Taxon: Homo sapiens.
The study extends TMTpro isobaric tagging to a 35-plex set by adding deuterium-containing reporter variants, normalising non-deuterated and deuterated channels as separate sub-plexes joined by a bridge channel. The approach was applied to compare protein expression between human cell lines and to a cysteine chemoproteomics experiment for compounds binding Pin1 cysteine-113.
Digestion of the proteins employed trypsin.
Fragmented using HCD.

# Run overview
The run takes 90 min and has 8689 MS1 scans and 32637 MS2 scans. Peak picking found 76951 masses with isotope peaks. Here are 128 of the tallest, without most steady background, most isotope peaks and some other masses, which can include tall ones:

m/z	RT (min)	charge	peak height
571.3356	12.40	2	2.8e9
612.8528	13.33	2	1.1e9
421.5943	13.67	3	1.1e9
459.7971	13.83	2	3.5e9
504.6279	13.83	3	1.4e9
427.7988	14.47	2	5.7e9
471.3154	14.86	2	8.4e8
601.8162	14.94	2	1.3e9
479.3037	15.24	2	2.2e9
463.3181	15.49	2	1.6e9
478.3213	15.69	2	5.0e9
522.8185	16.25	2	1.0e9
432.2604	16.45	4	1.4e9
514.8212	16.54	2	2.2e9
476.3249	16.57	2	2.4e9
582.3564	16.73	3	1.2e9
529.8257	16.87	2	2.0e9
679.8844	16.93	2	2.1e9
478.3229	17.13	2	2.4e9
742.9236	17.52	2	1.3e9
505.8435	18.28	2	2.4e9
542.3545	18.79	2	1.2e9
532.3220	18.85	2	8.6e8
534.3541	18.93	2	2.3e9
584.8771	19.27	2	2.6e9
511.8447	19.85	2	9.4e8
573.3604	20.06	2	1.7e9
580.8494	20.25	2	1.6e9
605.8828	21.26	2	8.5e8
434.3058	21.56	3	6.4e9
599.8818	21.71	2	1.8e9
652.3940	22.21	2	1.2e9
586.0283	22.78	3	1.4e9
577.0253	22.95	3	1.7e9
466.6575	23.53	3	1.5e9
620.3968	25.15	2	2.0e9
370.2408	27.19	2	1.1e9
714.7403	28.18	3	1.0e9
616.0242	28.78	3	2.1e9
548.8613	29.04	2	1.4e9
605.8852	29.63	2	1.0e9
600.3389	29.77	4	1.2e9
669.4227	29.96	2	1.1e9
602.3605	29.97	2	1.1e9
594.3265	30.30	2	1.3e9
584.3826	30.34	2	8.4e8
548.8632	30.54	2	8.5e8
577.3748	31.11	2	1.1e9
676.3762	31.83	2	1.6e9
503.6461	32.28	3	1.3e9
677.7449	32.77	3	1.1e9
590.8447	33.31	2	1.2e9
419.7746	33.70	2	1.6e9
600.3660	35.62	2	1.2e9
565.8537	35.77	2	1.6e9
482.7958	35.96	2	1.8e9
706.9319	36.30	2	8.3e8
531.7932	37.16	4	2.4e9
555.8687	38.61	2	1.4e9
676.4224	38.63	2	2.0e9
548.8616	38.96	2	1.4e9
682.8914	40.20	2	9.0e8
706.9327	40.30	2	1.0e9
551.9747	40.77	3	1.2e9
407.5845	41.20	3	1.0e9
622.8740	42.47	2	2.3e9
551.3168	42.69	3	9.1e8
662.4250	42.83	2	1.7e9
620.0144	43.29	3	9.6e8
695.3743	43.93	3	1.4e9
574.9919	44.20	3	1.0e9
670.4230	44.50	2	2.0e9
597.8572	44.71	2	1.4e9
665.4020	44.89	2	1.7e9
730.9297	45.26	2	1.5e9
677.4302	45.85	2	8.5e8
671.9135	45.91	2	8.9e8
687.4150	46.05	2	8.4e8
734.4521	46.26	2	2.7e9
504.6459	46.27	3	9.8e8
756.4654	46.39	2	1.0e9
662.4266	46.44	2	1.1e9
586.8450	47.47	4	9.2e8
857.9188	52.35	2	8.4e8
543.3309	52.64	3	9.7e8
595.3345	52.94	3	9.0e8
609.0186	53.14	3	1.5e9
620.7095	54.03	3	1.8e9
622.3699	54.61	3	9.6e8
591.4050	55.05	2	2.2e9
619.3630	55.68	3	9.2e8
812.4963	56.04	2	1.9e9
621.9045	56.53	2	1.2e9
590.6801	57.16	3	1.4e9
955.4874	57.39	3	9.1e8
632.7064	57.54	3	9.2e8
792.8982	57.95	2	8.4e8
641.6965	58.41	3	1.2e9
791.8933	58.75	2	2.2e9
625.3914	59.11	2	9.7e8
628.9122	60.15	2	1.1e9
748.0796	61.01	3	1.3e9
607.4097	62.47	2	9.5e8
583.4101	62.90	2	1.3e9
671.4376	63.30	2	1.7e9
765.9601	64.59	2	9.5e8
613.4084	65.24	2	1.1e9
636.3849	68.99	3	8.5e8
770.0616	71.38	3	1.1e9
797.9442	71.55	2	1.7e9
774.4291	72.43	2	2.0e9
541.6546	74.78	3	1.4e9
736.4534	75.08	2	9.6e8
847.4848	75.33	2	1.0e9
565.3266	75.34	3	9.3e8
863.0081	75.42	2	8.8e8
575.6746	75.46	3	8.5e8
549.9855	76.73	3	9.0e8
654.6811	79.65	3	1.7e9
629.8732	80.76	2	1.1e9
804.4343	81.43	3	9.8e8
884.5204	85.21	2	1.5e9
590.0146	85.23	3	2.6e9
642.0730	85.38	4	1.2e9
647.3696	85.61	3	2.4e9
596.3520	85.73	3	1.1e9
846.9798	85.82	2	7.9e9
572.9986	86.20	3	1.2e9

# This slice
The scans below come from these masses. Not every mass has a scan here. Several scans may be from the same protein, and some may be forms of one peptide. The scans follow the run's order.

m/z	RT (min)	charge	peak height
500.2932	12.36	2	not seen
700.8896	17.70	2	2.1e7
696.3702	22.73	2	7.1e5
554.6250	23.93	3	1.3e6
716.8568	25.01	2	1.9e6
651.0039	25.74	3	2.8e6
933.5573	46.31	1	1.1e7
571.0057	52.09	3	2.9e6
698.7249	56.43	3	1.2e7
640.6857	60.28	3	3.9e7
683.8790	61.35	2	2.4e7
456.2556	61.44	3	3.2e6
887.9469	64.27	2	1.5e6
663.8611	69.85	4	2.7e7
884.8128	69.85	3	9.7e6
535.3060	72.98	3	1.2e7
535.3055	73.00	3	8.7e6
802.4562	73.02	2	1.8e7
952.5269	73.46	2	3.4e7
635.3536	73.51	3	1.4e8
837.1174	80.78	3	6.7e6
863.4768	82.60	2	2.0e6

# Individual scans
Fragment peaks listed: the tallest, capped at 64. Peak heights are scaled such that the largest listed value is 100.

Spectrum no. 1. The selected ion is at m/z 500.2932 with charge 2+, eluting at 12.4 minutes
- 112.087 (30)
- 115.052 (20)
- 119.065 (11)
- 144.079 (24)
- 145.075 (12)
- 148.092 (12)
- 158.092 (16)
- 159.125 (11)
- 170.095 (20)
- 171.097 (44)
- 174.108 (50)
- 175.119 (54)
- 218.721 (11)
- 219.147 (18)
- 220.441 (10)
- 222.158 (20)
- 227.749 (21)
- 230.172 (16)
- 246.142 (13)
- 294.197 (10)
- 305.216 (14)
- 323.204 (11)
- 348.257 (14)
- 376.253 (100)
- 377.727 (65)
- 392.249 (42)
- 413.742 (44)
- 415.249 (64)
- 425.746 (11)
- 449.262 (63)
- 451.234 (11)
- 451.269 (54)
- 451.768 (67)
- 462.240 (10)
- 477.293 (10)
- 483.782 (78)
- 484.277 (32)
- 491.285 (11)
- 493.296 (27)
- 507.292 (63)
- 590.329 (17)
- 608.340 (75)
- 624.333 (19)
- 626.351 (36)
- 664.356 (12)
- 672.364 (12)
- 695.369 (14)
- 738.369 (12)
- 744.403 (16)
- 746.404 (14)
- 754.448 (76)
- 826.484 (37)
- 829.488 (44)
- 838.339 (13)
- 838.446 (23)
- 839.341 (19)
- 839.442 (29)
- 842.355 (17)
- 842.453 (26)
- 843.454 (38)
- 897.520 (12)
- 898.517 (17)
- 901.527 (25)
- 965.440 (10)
Hits: not identified

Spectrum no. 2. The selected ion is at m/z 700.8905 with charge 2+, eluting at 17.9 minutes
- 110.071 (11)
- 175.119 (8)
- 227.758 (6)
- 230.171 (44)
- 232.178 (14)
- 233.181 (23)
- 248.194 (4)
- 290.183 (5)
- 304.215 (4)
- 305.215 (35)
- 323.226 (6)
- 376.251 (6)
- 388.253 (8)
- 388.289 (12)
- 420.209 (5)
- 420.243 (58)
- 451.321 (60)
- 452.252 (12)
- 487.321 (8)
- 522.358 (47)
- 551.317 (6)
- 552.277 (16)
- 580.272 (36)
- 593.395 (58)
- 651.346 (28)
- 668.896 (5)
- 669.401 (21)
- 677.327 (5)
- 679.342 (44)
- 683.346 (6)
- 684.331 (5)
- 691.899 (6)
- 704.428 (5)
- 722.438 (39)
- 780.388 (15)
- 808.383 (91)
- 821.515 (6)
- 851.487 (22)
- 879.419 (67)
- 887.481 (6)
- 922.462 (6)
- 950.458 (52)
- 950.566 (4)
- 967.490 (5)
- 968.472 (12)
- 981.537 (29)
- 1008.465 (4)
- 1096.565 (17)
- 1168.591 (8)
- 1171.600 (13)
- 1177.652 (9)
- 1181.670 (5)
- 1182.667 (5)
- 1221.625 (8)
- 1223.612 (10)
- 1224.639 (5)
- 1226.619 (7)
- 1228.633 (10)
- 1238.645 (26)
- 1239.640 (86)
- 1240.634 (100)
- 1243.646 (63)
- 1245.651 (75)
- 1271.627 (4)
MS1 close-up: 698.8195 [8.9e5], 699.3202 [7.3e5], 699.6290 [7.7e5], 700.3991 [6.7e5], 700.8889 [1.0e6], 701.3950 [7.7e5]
Hits:
  (tmtpro)-DC(cam)VEAAK(tmtpro): 99%
Source protein: Vigilin (HDLBP, Q00341)
Peak identities: intact tag = 305.215 | b1 = 420.243 | y1 = 451.321 | y2 = 522.358 | a2 = 552.277 | b2 = 580.272 | y3 = 593.395 | a3 = 651.346 | b3 = 679.342 | y4-H2O = 704.428 | y4 = 722.438 | a4 = 780.388 | b4 = 808.383 | b5 = 879.419 | a6 = 922.462 | b6 = 950.458 | y6 = 981.537

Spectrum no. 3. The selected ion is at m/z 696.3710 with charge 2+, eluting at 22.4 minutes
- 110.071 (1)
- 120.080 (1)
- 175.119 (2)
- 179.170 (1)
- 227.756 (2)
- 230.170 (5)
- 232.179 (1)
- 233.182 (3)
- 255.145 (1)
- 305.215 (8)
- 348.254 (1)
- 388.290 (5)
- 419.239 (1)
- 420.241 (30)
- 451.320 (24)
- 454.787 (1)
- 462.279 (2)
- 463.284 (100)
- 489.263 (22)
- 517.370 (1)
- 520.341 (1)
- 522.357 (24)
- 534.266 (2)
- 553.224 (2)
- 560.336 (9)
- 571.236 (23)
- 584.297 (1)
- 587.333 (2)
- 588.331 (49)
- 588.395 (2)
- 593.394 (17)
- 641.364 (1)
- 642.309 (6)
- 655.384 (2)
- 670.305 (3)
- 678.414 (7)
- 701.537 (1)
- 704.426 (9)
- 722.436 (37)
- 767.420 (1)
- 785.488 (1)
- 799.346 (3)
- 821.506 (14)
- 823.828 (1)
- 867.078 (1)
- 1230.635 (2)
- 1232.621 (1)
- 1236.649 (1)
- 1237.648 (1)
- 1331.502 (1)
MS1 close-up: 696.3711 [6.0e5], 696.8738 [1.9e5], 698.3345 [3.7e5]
Against scan 2, this peptide measures about 9.04 Da lighter. The peaks in common include scan 2's b1, y1, y2, y3 and y4. Shifted by that mass: scan 2's b2 to 571.236, b3 to 670.305, b4 to 799.346.
Hits:
  (tmtpro)-DC(triox)VEAAK(tmtpro): 90%
Source protein: Vigilin (HDLBP, Q00341)
Peak identities: intact tag = 305.215 | b1 = 420.241 | y1 = 451.320 | y2 = 522.357 | b2-H2O = 553.224 | b2 = 571.236 | y3 = 593.394 | a3 = 642.309 | b3 = 670.305 | y4-H2O = 704.426 | y4 = 722.436 | b4 = 799.346 | y5 = 821.506

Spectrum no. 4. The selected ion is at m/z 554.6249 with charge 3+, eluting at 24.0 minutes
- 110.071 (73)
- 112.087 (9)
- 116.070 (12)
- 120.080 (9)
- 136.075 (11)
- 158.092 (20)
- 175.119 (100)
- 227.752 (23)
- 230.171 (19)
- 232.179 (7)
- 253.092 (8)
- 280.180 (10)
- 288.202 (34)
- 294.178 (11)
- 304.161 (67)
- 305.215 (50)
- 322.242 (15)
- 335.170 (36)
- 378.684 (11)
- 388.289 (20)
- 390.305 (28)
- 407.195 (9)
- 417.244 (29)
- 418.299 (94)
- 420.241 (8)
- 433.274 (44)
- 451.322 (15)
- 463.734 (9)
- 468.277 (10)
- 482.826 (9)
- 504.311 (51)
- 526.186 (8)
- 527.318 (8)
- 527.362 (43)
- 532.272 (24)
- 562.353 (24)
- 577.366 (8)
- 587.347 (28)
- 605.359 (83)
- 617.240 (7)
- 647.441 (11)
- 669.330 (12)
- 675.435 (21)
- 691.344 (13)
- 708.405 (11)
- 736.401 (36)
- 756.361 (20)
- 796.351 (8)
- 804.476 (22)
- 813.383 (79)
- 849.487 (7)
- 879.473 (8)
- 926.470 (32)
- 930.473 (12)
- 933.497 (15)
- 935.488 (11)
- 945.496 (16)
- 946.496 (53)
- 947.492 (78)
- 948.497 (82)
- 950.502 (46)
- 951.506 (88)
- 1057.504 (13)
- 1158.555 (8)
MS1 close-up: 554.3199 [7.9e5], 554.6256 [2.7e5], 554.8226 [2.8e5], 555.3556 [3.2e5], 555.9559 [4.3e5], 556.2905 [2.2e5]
Hits:
  (tmtpro)-QATMLGSHDELR: 99%
Source protein: DNA-directed RNA polymerase I subunit RPA1 (POLR1A, O95602)
Peak identities: imm(H) = 110.071 | imm(R-NH3) = 112.087 | y1-NH3 = 158.092 | y1 = 175.119 | int. HD = 253.092 | y2 = 288.202 | intact tag = 305.215 | y5++ = 335.170 | y6++ = 378.684 | y7++ = 407.195 | y3 = 417.244 | b1 = 433.274 | y8++ = 463.734 | b2 = 504.311 | y4 = 532.272 | a3 = 577.366 | b3-H2O = 587.347 | b3 = 605.359 | y5 = 669.330 | a4 = 708.405 | b4 = 736.401 | y6 = 756.361 | y7-NH3 = 796.351 | y7 = 813.383 | b5 = 849.487 | y8 = 926.470 | y9 = 1057.504 | y10 = 1158.555

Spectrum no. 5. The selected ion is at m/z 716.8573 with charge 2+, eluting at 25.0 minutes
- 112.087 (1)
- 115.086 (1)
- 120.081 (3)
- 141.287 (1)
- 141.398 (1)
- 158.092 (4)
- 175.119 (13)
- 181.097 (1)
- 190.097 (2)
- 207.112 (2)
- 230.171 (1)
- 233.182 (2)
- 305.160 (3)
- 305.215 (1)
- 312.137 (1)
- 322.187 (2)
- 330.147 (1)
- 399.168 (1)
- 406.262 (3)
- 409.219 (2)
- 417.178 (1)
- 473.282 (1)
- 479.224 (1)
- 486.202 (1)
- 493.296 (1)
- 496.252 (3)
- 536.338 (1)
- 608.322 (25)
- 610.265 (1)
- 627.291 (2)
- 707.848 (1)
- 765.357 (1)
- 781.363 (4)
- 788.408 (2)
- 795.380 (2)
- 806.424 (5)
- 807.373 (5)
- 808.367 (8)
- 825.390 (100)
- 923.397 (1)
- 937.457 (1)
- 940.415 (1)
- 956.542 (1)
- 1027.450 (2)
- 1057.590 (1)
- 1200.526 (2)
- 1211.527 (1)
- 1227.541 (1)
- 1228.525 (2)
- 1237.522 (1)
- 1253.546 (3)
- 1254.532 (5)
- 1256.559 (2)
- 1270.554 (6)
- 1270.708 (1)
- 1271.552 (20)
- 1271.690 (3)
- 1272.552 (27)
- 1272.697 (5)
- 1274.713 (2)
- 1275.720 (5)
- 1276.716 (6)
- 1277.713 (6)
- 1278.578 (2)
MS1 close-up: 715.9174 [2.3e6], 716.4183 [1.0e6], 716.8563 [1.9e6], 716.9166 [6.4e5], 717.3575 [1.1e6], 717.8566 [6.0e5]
Hits:
  (tmtpro)-TSDPTMSSFR: 99%
Source protein: Collagen alpha-1(XII) chain (COL12A1, Q99715)
Peak identities: imm(R-NH3) = 112.087 | imm(F) = 120.081 | y1-NH3 = 158.092 | y1 = 175.119 | y2-NH3 = 305.160 | intact tag = 305.215 | int. PTM-H2O = 312.137 | y2 = 322.187 | int. PTM = 330.147 | b1 = 406.262 | y3 = 409.219 | int. PTMS = 417.178 | y4-NH3 = 479.224 | b2 = 493.296 | y4 = 496.252 | b3 = 608.322 | y5-NH3 = 610.265 | y5 = 627.291 | precursor-H2O++ = 707.848 | b5-H2O = 788.408 | b5 = 806.424 | y7-H2O = 807.373 | y7-NH3 = 808.367 | y7 = 825.390 | y8-NH3 = 923.397 | b6 = 937.457 | y8 = 940.415 | y9 = 1027.450

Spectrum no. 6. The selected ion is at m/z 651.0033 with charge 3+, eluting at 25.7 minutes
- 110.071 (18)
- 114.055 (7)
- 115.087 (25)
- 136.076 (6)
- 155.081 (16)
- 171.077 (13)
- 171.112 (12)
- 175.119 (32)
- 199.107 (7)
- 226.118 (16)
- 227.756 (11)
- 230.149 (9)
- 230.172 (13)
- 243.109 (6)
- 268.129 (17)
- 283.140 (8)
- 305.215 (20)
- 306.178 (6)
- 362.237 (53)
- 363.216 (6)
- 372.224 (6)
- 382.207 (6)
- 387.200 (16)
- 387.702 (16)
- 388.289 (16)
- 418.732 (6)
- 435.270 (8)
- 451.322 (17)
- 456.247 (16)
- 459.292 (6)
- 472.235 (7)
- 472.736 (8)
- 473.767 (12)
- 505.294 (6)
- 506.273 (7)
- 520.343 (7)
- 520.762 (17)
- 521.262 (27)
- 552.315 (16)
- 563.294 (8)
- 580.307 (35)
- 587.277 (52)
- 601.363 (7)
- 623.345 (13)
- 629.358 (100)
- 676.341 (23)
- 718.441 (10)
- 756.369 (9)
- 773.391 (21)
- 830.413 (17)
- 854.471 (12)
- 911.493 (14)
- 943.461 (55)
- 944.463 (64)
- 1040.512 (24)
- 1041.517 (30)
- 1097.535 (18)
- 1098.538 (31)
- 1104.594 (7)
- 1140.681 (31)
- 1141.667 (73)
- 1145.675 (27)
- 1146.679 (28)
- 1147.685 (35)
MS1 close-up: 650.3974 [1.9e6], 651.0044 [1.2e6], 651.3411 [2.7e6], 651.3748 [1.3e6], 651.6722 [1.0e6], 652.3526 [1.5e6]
Hits:
  (tmtpro)-GPP(ox)GPQGPP(ox)GPP(ox)GPSFR: 75%
  anything else: 25%
Source protein: Collagen alpha-1(XVIII) chain (COL18A1, P39060), if the peptide is right
Peak identities: y1 = 175.119 | int. PP(ox)G = 268.129 | int. GPQ = 283.140 | intact tag = 305.215 | b1 = 362.237 | y7++ = 387.200 | b2 = 459.292 | y9++ = 472.235 | y9++ M+1 = 472.736 | y4 = 506.273 | y10++ = 520.762 | y5 = 563.294 | a4 = 601.363 | b4 = 629.358 | y6 = 676.341 | y7-NH3 = 756.369 | y7 = 773.391 | y8 = 830.413 | b6 = 854.471 | b7 = 911.493 | y9 = 943.461 | y9 M+1 = 944.463 | y10 = 1040.512 | y10 M+1 = 1041.517 | y11 = 1097.535

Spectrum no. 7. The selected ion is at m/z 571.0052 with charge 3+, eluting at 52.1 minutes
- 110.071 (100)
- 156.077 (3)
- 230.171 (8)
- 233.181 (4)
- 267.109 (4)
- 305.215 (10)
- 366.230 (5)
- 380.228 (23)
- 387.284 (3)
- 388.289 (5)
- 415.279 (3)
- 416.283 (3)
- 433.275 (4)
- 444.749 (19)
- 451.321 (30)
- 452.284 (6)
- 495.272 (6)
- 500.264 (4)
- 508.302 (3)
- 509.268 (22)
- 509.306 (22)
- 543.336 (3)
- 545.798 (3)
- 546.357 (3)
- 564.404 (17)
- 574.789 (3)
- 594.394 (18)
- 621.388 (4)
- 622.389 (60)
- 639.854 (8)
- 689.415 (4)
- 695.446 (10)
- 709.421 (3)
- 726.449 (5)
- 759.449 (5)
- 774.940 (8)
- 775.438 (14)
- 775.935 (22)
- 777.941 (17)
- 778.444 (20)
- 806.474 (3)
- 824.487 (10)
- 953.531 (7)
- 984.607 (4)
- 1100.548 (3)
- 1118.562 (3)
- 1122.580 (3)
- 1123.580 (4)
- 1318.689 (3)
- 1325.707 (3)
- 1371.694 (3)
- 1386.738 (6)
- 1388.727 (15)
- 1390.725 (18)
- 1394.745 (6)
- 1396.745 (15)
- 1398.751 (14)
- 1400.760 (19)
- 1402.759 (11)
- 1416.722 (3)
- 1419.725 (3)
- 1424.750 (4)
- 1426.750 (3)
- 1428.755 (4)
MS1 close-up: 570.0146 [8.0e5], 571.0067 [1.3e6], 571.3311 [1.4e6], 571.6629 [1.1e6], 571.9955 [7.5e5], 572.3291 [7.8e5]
Hits: unknown

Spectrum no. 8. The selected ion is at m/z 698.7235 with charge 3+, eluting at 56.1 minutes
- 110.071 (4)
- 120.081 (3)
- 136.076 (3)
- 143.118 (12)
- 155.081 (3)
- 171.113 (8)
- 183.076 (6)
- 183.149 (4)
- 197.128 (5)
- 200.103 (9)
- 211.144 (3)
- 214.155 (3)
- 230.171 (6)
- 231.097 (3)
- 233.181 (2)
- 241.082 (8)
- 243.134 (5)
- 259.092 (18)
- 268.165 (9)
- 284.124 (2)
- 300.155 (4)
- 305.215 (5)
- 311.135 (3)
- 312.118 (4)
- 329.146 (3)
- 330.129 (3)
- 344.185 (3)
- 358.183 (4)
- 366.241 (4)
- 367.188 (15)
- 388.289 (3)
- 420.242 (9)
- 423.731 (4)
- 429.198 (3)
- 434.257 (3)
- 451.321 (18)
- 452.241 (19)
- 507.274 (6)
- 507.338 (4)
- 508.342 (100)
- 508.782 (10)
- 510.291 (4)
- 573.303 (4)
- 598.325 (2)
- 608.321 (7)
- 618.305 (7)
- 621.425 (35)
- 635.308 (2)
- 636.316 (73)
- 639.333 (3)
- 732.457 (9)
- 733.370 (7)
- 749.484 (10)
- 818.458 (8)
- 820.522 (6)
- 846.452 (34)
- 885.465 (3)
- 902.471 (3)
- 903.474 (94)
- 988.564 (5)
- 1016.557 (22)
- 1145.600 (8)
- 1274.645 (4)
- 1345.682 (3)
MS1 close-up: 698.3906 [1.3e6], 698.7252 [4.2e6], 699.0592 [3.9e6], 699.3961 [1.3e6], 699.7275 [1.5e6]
Hits:
  (tmtpro)-DSEPLGIEEAQIGK(tmtpro): 99%
Source protein: DNA-directed RNA polymerase I subunit RPA1 (POLR1A, O95602)
Peak identities: int. LG-CO = 143.118 | int. LG = 171.113 | int. PL-CO = 183.149 | int. AQ = 200.103 | int. PL = 211.144 | int. EE-CO = 231.097 | int. EE-H2O = 241.082 | int. IE = 243.134 | int. EE = 259.092 | int. PLG = 268.165 | int. GIE = 300.155 | intact tag = 305.215 | int. EAQ-H2O = 311.135 | int. EEA-H2O = 312.118 | int. EAQ = 329.146 | int. EEA = 330.129 | b1 = 420.242 | int. GIEE = 429.198 | y1 = 451.321 | b2 = 507.274 | y2 = 508.342 | int. PLGIE = 510.291 | a3 = 608.321 | b3-H2O = 618.305 | y3 = 621.425 | b3 = 636.316 | int. PLGIEE = 639.333 | y4-NH3 = 732.457 | b4 = 733.370 | y4 = 749.484 | a5 = 818.458 | y5 = 820.522 | b5 = 846.452 | b6-H2O = 885.465 | b6 = 903.474 | a7 = 988.564 | b7 = 1016.557 | b8 = 1145.600 | b9 = 1274.645 | b10 = 1345.682

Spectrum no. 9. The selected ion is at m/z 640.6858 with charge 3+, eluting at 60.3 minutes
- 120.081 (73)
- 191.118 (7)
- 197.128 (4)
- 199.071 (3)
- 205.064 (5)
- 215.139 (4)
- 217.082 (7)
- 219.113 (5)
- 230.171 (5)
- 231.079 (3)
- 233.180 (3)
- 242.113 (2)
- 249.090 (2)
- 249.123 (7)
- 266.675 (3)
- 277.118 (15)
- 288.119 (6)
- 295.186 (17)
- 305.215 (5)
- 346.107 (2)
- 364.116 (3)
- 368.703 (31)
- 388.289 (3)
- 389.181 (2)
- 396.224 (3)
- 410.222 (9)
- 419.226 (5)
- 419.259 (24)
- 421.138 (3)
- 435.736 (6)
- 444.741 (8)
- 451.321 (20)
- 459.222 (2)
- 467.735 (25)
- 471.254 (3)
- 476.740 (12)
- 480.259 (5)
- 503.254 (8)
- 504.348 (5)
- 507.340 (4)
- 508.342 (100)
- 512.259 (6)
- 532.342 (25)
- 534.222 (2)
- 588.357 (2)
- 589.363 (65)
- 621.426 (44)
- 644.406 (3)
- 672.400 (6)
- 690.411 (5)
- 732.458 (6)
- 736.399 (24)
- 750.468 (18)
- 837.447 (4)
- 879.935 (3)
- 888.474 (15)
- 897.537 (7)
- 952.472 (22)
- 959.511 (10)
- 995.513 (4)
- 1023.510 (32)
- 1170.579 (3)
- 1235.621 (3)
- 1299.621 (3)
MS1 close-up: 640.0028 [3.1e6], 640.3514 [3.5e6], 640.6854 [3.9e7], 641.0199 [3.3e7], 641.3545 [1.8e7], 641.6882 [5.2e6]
Hits:
  (tmtpro)-NLGM(ox)TDAFELGK(tmtpro): 99%
Source protein: Serpin B6 (SERPINB6, P35237)
Peak identities: imm(F) = 120.081 | int. AF-CO = 191.118 | int. TD-H2O = 199.071 | int. GM(ox) = 205.064 | int. TD = 217.082 | int. AF = 219.113 | int. M(ox)T-H2O = 231.079 | int. M(ox)T = 249.090 | int. FE-CO = 249.123 | int. FE = 277.118 | int. TDA = 288.119 | intact tag = 305.215 | int. M(ox)TD-H2O = 346.107 | int. M(ox)TD = 364.116 | b1 = 419.259 | int. GM(ox)TD = 421.138 | y1 = 451.321 | a2 = 504.348 | y2 = 508.342 | b2 = 532.342 | b3 = 589.363 | y3 = 621.426 | b4-CH4SO = 672.400 | y4-H2O = 732.458 | b4 = 736.399 | y4 = 750.468 | b5 = 837.447 | b6-CH4SO = 888.474 | y5 = 897.537 | b6 = 952.472 | b7-CH4SO = 959.511 | a7 = 995.513 | b7 = 1023.510 | b8 = 1170.579 | b9-CH4SO = 1235.621 | b9 = 1299.621

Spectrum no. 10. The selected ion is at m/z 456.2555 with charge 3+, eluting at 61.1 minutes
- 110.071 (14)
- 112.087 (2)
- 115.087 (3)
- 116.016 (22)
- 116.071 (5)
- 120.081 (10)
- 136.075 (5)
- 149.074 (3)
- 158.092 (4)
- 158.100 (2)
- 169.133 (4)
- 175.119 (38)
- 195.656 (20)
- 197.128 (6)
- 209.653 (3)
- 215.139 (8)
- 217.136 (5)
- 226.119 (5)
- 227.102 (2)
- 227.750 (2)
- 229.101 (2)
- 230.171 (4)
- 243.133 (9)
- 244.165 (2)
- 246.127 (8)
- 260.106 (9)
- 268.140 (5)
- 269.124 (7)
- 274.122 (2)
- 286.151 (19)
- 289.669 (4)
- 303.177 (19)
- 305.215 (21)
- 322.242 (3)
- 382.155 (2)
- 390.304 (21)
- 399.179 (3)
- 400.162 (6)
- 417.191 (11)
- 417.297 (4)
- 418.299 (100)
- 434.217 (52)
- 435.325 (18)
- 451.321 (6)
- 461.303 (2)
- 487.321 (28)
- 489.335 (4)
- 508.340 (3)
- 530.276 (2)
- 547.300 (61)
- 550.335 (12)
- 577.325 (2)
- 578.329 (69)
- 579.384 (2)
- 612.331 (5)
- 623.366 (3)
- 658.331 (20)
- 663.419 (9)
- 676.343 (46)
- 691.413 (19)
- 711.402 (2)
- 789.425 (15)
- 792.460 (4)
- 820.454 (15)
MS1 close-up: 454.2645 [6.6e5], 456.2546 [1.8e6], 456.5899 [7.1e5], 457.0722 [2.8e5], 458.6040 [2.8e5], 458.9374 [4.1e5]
Hits:
  (tmtpro)-IC(cam)LEIMQR: 99%
Source protein: Vigilin (HDLBP, Q00341)
Peak identities: imm(R-NH3) = 112.087 | y1-NH3 = 158.092 | y1 = 175.119 | int. LE-CO = 215.139 | y5+++ = 226.119 | int. LE = 243.133 | int. C(cam)L-CO = 246.127 | int. MQ = 260.106 | int. C(cam)L = 274.122 | y2-NH3 = 286.151 | y2 = 303.177 | intact tag = 305.215 | a1 = 390.304 | y3-NH3 = 417.191 | b1 = 418.299 | y3 = 434.217 | y4-NH3 = 530.276 | y4 = 547.300 | a2 = 550.335 | b2 = 578.329 | y5-H2O = 658.331 | a3 = 663.419 | y5 = 676.343 | b3 = 691.413 | y6 = 789.425 | a4 = 792.460 | b4 = 820.454

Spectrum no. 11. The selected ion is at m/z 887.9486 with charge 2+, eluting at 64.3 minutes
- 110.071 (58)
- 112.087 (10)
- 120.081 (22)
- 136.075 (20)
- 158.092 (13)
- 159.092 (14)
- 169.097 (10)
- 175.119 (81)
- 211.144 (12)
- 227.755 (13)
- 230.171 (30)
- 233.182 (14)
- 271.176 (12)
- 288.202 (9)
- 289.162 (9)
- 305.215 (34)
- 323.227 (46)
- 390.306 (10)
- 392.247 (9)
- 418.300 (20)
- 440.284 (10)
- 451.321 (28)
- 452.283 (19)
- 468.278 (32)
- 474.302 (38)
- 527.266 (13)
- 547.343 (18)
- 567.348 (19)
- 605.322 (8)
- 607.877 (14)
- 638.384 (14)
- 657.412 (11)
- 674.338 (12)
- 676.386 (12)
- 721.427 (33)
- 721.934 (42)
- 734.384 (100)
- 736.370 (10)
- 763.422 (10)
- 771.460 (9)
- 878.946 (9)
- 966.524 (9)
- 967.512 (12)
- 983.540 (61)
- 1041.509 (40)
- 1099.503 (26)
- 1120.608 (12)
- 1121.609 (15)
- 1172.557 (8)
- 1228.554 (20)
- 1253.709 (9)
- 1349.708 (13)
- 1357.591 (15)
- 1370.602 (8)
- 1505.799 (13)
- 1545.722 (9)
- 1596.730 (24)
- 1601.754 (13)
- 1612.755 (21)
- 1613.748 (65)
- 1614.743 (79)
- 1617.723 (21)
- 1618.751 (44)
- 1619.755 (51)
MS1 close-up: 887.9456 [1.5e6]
Hits:
  (tmtpro)-LEESYDMESVLR: 99%
Source protein: Serpin B6 (SERPINB6, P35237)
Peak identities: imm(R-NH3) = 112.087 | imm(Y) = 136.075 | y1-NH3 = 158.092 | y1 = 175.119 | y2-NH3 = 271.176 | y2 = 288.202 | intact tag = 305.215 | a1 = 390.306 | b1 = 418.300 | y4 = 474.302 | b2 = 547.343 | b3 = 676.386 | y6 = 734.384 | b4 = 763.422 | precursor-H2O++ = 878.946 | b6 = 1041.509 | y9 = 1099.503 | b7 = 1172.557 | y10 = 1228.554 | y11 = 1357.591 | b9-H2O = 1370.602

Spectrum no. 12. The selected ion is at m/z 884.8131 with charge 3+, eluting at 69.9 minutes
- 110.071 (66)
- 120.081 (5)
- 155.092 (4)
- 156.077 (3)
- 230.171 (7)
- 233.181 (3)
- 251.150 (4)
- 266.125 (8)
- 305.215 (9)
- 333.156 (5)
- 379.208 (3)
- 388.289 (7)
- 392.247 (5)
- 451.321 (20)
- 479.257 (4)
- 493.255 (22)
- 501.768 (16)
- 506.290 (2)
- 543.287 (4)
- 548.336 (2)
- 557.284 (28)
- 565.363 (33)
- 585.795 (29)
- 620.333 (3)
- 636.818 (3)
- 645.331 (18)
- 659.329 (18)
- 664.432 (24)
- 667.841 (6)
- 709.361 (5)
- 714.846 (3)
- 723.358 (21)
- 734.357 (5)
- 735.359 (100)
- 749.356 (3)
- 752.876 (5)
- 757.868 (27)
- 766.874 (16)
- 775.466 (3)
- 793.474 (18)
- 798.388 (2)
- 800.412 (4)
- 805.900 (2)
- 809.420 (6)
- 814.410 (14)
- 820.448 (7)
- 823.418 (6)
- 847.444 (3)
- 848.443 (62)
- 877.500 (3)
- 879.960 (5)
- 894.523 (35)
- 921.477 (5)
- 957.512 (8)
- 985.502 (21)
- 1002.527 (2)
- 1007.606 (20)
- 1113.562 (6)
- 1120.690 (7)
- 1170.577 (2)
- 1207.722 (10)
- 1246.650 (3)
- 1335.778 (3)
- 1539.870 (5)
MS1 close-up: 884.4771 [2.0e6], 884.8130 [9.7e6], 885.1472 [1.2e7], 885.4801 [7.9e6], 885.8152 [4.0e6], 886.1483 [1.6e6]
Hits:
  (tmtpro)-SGGGGDIHQGFQSLLTEVNK(tmtpro): 99%
Source protein: Serpin B6 (SERPINB6, P35237)
Peak identities: imm(H) = 110.071 | imm(F) = 120.081 | int. IH = 251.150 | int. HQ = 266.125 | intact tag = 305.215 | int. QGF = 333.156 | int. IHQ = 379.208 | b1 = 392.247 | y1 = 451.321 | b8++ = 493.255 | b3 = 506.290 | y2-NH3 = 548.336 | b9++ = 557.284 | y2 = 565.363 | b10++ = 585.795 | b5 = 620.333 | b11++ = 659.329 | y3 = 664.432 | b12-NH3++ = 714.846 | b12++ = 723.358 | b6 = 735.359 | b13-H2O++ = 757.868 | b13++ = 766.874 | y4-H2O = 775.466 | y4 = 793.474 | b14-H2O++ = 814.410 | a7 = 820.448 | b14++ = 823.418 | b7 = 848.443 | y5-NH3 = 877.500 | b15++ = 879.960 | y5 = 894.523 | b16-H2O++ = 921.477 | a8 = 957.512 | b8 = 985.502 | y6 = 1007.606 | b9 = 1113.562 | y7 = 1120.690 | b10 = 1170.577 | y8 = 1207.722 | y9 = 1335.778 | y11 = 1539.870

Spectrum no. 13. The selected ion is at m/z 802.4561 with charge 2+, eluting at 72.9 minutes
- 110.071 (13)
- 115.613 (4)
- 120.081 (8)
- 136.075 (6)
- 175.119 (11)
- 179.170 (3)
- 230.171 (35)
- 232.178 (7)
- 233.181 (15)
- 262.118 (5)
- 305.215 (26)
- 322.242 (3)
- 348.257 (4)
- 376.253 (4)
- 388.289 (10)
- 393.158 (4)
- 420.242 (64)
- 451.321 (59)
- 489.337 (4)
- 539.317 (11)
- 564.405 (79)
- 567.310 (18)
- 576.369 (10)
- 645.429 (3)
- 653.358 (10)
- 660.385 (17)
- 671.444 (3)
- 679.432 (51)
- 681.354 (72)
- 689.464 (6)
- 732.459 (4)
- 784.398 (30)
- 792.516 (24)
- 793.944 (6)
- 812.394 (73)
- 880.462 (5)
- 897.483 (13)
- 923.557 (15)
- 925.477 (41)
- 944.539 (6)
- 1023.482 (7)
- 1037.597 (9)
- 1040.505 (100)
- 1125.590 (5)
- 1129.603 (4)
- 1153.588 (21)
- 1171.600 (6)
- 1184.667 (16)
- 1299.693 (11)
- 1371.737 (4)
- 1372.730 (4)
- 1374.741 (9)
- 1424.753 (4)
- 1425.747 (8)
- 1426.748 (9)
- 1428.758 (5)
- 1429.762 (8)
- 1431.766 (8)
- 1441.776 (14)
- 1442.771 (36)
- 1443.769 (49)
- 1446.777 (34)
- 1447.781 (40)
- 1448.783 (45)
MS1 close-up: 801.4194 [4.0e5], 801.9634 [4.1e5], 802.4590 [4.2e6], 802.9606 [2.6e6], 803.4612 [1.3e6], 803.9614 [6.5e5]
Hits:
  (tmtpro)-DFNMIDLK(tmtpro): 99%
Source protein: DNA-directed RNA polymerase I subunit RPA1 (POLR1A, O95602)
Peak identities: imm(F) = 120.081 | int. FN = 262.118 | intact tag = 305.215 | int. FNM = 393.158 | b1 = 420.242 | y1 = 451.321 | a2 = 539.317 | y2 = 564.405 | b2 = 567.310 | a3 = 653.358 | y3 = 679.432 | b3 = 681.354 | a4 = 784.398 | y4 = 792.516 | precursor-NH3++ = 793.944 | b4 = 812.394 | a5 = 897.483 | y5 = 923.557 | b5 = 925.477 | b6-NH3 = 1023.482 | y6 = 1037.597 | b6 = 1040.505 | a7 = 1125.590 | b7 = 1153.588 | y7 = 1184.667

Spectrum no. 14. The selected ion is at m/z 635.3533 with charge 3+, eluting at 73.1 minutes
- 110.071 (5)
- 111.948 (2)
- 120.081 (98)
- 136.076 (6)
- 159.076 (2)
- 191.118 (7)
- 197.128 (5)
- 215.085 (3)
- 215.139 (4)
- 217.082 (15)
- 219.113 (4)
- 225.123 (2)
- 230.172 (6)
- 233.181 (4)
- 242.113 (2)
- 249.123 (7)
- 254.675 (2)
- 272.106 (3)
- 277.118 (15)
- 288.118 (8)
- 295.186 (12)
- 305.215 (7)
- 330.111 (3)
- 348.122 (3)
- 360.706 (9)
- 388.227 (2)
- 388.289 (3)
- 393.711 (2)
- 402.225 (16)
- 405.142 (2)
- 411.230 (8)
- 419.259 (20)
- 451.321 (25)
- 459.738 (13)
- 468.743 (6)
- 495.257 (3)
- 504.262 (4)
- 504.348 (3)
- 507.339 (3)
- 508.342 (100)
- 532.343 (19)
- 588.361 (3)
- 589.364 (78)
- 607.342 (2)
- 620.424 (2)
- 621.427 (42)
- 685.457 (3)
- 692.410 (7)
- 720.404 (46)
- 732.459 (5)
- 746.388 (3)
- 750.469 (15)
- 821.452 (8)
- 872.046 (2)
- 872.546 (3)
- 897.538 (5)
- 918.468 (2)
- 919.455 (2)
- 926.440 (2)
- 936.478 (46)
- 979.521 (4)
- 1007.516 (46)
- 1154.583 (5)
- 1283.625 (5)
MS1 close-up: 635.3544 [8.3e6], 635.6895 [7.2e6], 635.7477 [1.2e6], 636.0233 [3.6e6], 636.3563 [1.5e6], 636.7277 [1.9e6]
Against scan 9, the neutral mass is about 16.00 Da lighter. The peaks in common include that scan's b1, b2, b3, y1, y2, y3, y4 and y5. Shifted by that mass: that scan's b4 to 720.404, b5 to 821.452, b6 to 936.478, b7 to 1007.516, b8 to 1154.583.
Hits:
  (tmtpro)-NLGMTDAFELGK(tmtpro): 99%
Source protein: Serpin B6 (SERPINB6, P35237)
Peak identities: imm(F) = 120.081 | int. AF-CO = 191.118 | int. TD = 217.082 | int. AF = 219.113 | int. FE-CO = 249.123 | y2++ = 254.675 | int. FE = 277.118 | int. TDA = 288.118 | intact tag = 305.215 | int. MTD-H2O = 330.111 | int. MTD = 348.122 | int. GMTD = 405.142 | b1 = 419.259 | y1 = 451.321 | a2 = 504.348 | y2 = 508.342 | b2 = 532.343 | b3 = 589.364 | y3 = 621.427 | a4 = 692.410 | b4 = 720.404 | y4-H2O = 732.459 | y4 = 750.469 | b5 = 821.452 | y5 = 897.538 | b6-H2O = 918.468 | b6-NH3 = 919.455 | b6 = 936.478 | a7 = 979.521 | b7 = 1007.516 | b8 = 1154.583 | b9 = 1283.625

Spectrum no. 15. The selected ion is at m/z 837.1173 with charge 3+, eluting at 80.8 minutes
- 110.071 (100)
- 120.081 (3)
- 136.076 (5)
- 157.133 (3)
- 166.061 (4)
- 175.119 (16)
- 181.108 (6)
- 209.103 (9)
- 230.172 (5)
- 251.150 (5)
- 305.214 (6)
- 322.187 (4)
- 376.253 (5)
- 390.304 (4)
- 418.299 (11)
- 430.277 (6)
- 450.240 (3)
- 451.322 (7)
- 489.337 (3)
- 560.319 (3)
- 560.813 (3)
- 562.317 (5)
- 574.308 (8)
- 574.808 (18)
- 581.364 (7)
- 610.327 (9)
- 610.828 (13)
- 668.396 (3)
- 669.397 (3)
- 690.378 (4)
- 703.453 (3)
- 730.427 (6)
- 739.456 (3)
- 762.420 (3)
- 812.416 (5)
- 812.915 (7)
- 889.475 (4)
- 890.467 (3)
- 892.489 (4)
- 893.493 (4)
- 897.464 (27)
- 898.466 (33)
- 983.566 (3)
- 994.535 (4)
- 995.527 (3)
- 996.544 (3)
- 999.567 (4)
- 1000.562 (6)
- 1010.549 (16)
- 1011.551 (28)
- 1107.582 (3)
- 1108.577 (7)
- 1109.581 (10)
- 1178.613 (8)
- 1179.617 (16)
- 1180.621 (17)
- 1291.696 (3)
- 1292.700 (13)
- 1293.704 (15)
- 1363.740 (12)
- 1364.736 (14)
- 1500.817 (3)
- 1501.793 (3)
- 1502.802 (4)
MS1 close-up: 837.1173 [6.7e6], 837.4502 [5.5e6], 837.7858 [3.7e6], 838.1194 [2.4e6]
Hits:
  (tmtpro)-LYSNDIHAIANTYGIEAALR: 99%
Source protein: DNA-directed RNA polymerase I subunit RPA1 (POLR1A, O95602)
Peak identities: imm(H) = 110.071 | imm(Y) = 136.076 | y1 = 175.119 | intact tag = 305.214 | int. IHA = 322.187 | a1 = 390.304 | b1 = 418.299 | y4 = 430.277 | b7++ = 574.308 | b2 = 581.364 | b3 = 668.396 | y8 = 892.489 | y8 M+1 = 893.493 | b5 = 897.464 | b6 = 1010.549 | y10 = 1107.582 | y11 = 1178.613 | y12 = 1291.696

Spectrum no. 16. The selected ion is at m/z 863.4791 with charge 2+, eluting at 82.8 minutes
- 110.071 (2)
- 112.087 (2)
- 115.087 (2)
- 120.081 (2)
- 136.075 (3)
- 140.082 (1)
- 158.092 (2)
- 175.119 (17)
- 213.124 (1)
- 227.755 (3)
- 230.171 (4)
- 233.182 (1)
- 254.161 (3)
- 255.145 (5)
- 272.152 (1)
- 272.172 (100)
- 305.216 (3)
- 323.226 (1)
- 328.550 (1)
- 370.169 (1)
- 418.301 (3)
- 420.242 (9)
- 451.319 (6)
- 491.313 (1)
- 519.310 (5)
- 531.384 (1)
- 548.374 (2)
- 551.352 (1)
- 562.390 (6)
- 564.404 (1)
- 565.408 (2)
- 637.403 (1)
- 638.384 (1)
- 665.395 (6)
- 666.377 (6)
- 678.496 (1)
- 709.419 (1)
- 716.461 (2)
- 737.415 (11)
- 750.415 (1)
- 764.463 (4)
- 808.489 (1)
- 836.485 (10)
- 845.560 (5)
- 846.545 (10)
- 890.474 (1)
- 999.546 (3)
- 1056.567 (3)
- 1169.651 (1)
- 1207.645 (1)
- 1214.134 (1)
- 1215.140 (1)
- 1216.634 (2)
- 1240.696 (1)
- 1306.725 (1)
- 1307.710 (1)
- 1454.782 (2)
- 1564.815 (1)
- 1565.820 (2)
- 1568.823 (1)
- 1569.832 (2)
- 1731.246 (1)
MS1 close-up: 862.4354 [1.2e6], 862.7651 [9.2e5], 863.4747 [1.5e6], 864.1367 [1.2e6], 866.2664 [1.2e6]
Hits:
  (tmtpro)-DVFAVYGIAVDPR: 99%
Source protein: DNA-directed RNA polymerase I subunit RPA1 (POLR1A, O95602)
Peak identities: imm(R-NH3) = 112.087 | imm(F) = 120.081 | imm(Y) = 136.075 | y1-NH3 = 158.092 | y1 = 175.119 | y2-H2O = 254.161 | y2-NH3 = 255.145 | y2 = 272.172 | intact tag = 305.216 | y3-NH3 = 370.169 | b1 = 420.242 | a2 = 491.313 | b2 = 519.310 | a3 = 638.384 | b3 = 666.377 | a4 = 709.419 | b4 = 737.415 | a5 = 808.489 | b5 = 836.485 | y8 = 890.474 | b6 = 999.546 | b7 = 1056.567 | b8 = 1169.651 | y11 = 1207.645 | b9 = 1240.696 | y12 = 1306.725 | b11 = 1454.782

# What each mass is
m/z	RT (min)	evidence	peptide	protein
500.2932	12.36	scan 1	not assigned	-
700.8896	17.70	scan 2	(tmtpro)-DC(cam)VEAAK(tmtpro)	HDLBP
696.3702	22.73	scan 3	(tmtpro)-DC(triox)VEAAK(tmtpro)	HDLBP
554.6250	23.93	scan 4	(tmtpro)-QATMLGSHDELR	POLR1A
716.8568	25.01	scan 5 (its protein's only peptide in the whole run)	(tmtpro)-TSDPTMSSFR	COL12A1 (rests on one peptide)
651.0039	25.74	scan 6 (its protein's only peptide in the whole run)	(tmtpro)-GPP(ox)GPQGPP(ox)GPP(ox)GPSFR (uncertain)	COL18A1, if the peptide is right (rests on one peptide)
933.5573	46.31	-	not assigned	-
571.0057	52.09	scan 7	not assigned	-
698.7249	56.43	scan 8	(tmtpro)-DSEPLGIEEAQIGK(tmtpro)	POLR1A
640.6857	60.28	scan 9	(tmtpro)-NLGM(ox)TDAFELGK(tmtpro)	SERPINB6
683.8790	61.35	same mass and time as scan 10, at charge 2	(tmtpro)-IC(cam)LEIMQR	HDLBP
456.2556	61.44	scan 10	(tmtpro)-IC(cam)LEIMQR	HDLBP
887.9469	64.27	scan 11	(tmtpro)-LEESYDMESVLR	SERPINB6
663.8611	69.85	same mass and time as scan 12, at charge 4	(tmtpro)-SGGGGDIHQGFQSLLTEVNK(tmtpro)	SERPINB6
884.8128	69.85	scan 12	(tmtpro)-SGGGGDIHQGFQSLLTEVNK(tmtpro)	SERPINB6
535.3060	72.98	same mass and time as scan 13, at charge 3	(tmtpro)-DFNMIDLK(tmtpro)	POLR1A
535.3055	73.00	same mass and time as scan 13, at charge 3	(tmtpro)-DFNMIDLK(tmtpro)	POLR1A
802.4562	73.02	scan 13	(tmtpro)-DFNMIDLK(tmtpro)	POLR1A
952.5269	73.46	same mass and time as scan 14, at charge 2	(tmtpro)-NLGMTDAFELGK(tmtpro)	SERPINB6
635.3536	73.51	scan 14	(tmtpro)-NLGMTDAFELGK(tmtpro)	SERPINB6
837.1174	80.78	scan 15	(tmtpro)-LYSNDIHAIANTYGIEAALR	POLR1A
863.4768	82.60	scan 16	(tmtpro)-DVFAVYGIAVDPR	POLR1A

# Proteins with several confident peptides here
- Scans 2, 3 and 10: 2 peptides of Vigilin (HDLBP, Q00341). These scans cover residues 103-110 and 854-860 of its 1268 residues.
- Scans 4, 8, 13, 15 and 16: 5 peptides of DNA-directed RNA polymerase I subunit RPA1 (POLR1A, O95602). These scans cover residues 239-252, 857-864, 1600-1619, 1627-1639 and 1683-1694 of its 1720 residues.
- Scans 9, 11, 12 and 14: 3 peptides of Serpin B6 (SERPINB6, P35237). These scans cover residues 62-81 and 276-299 of its 376 residues.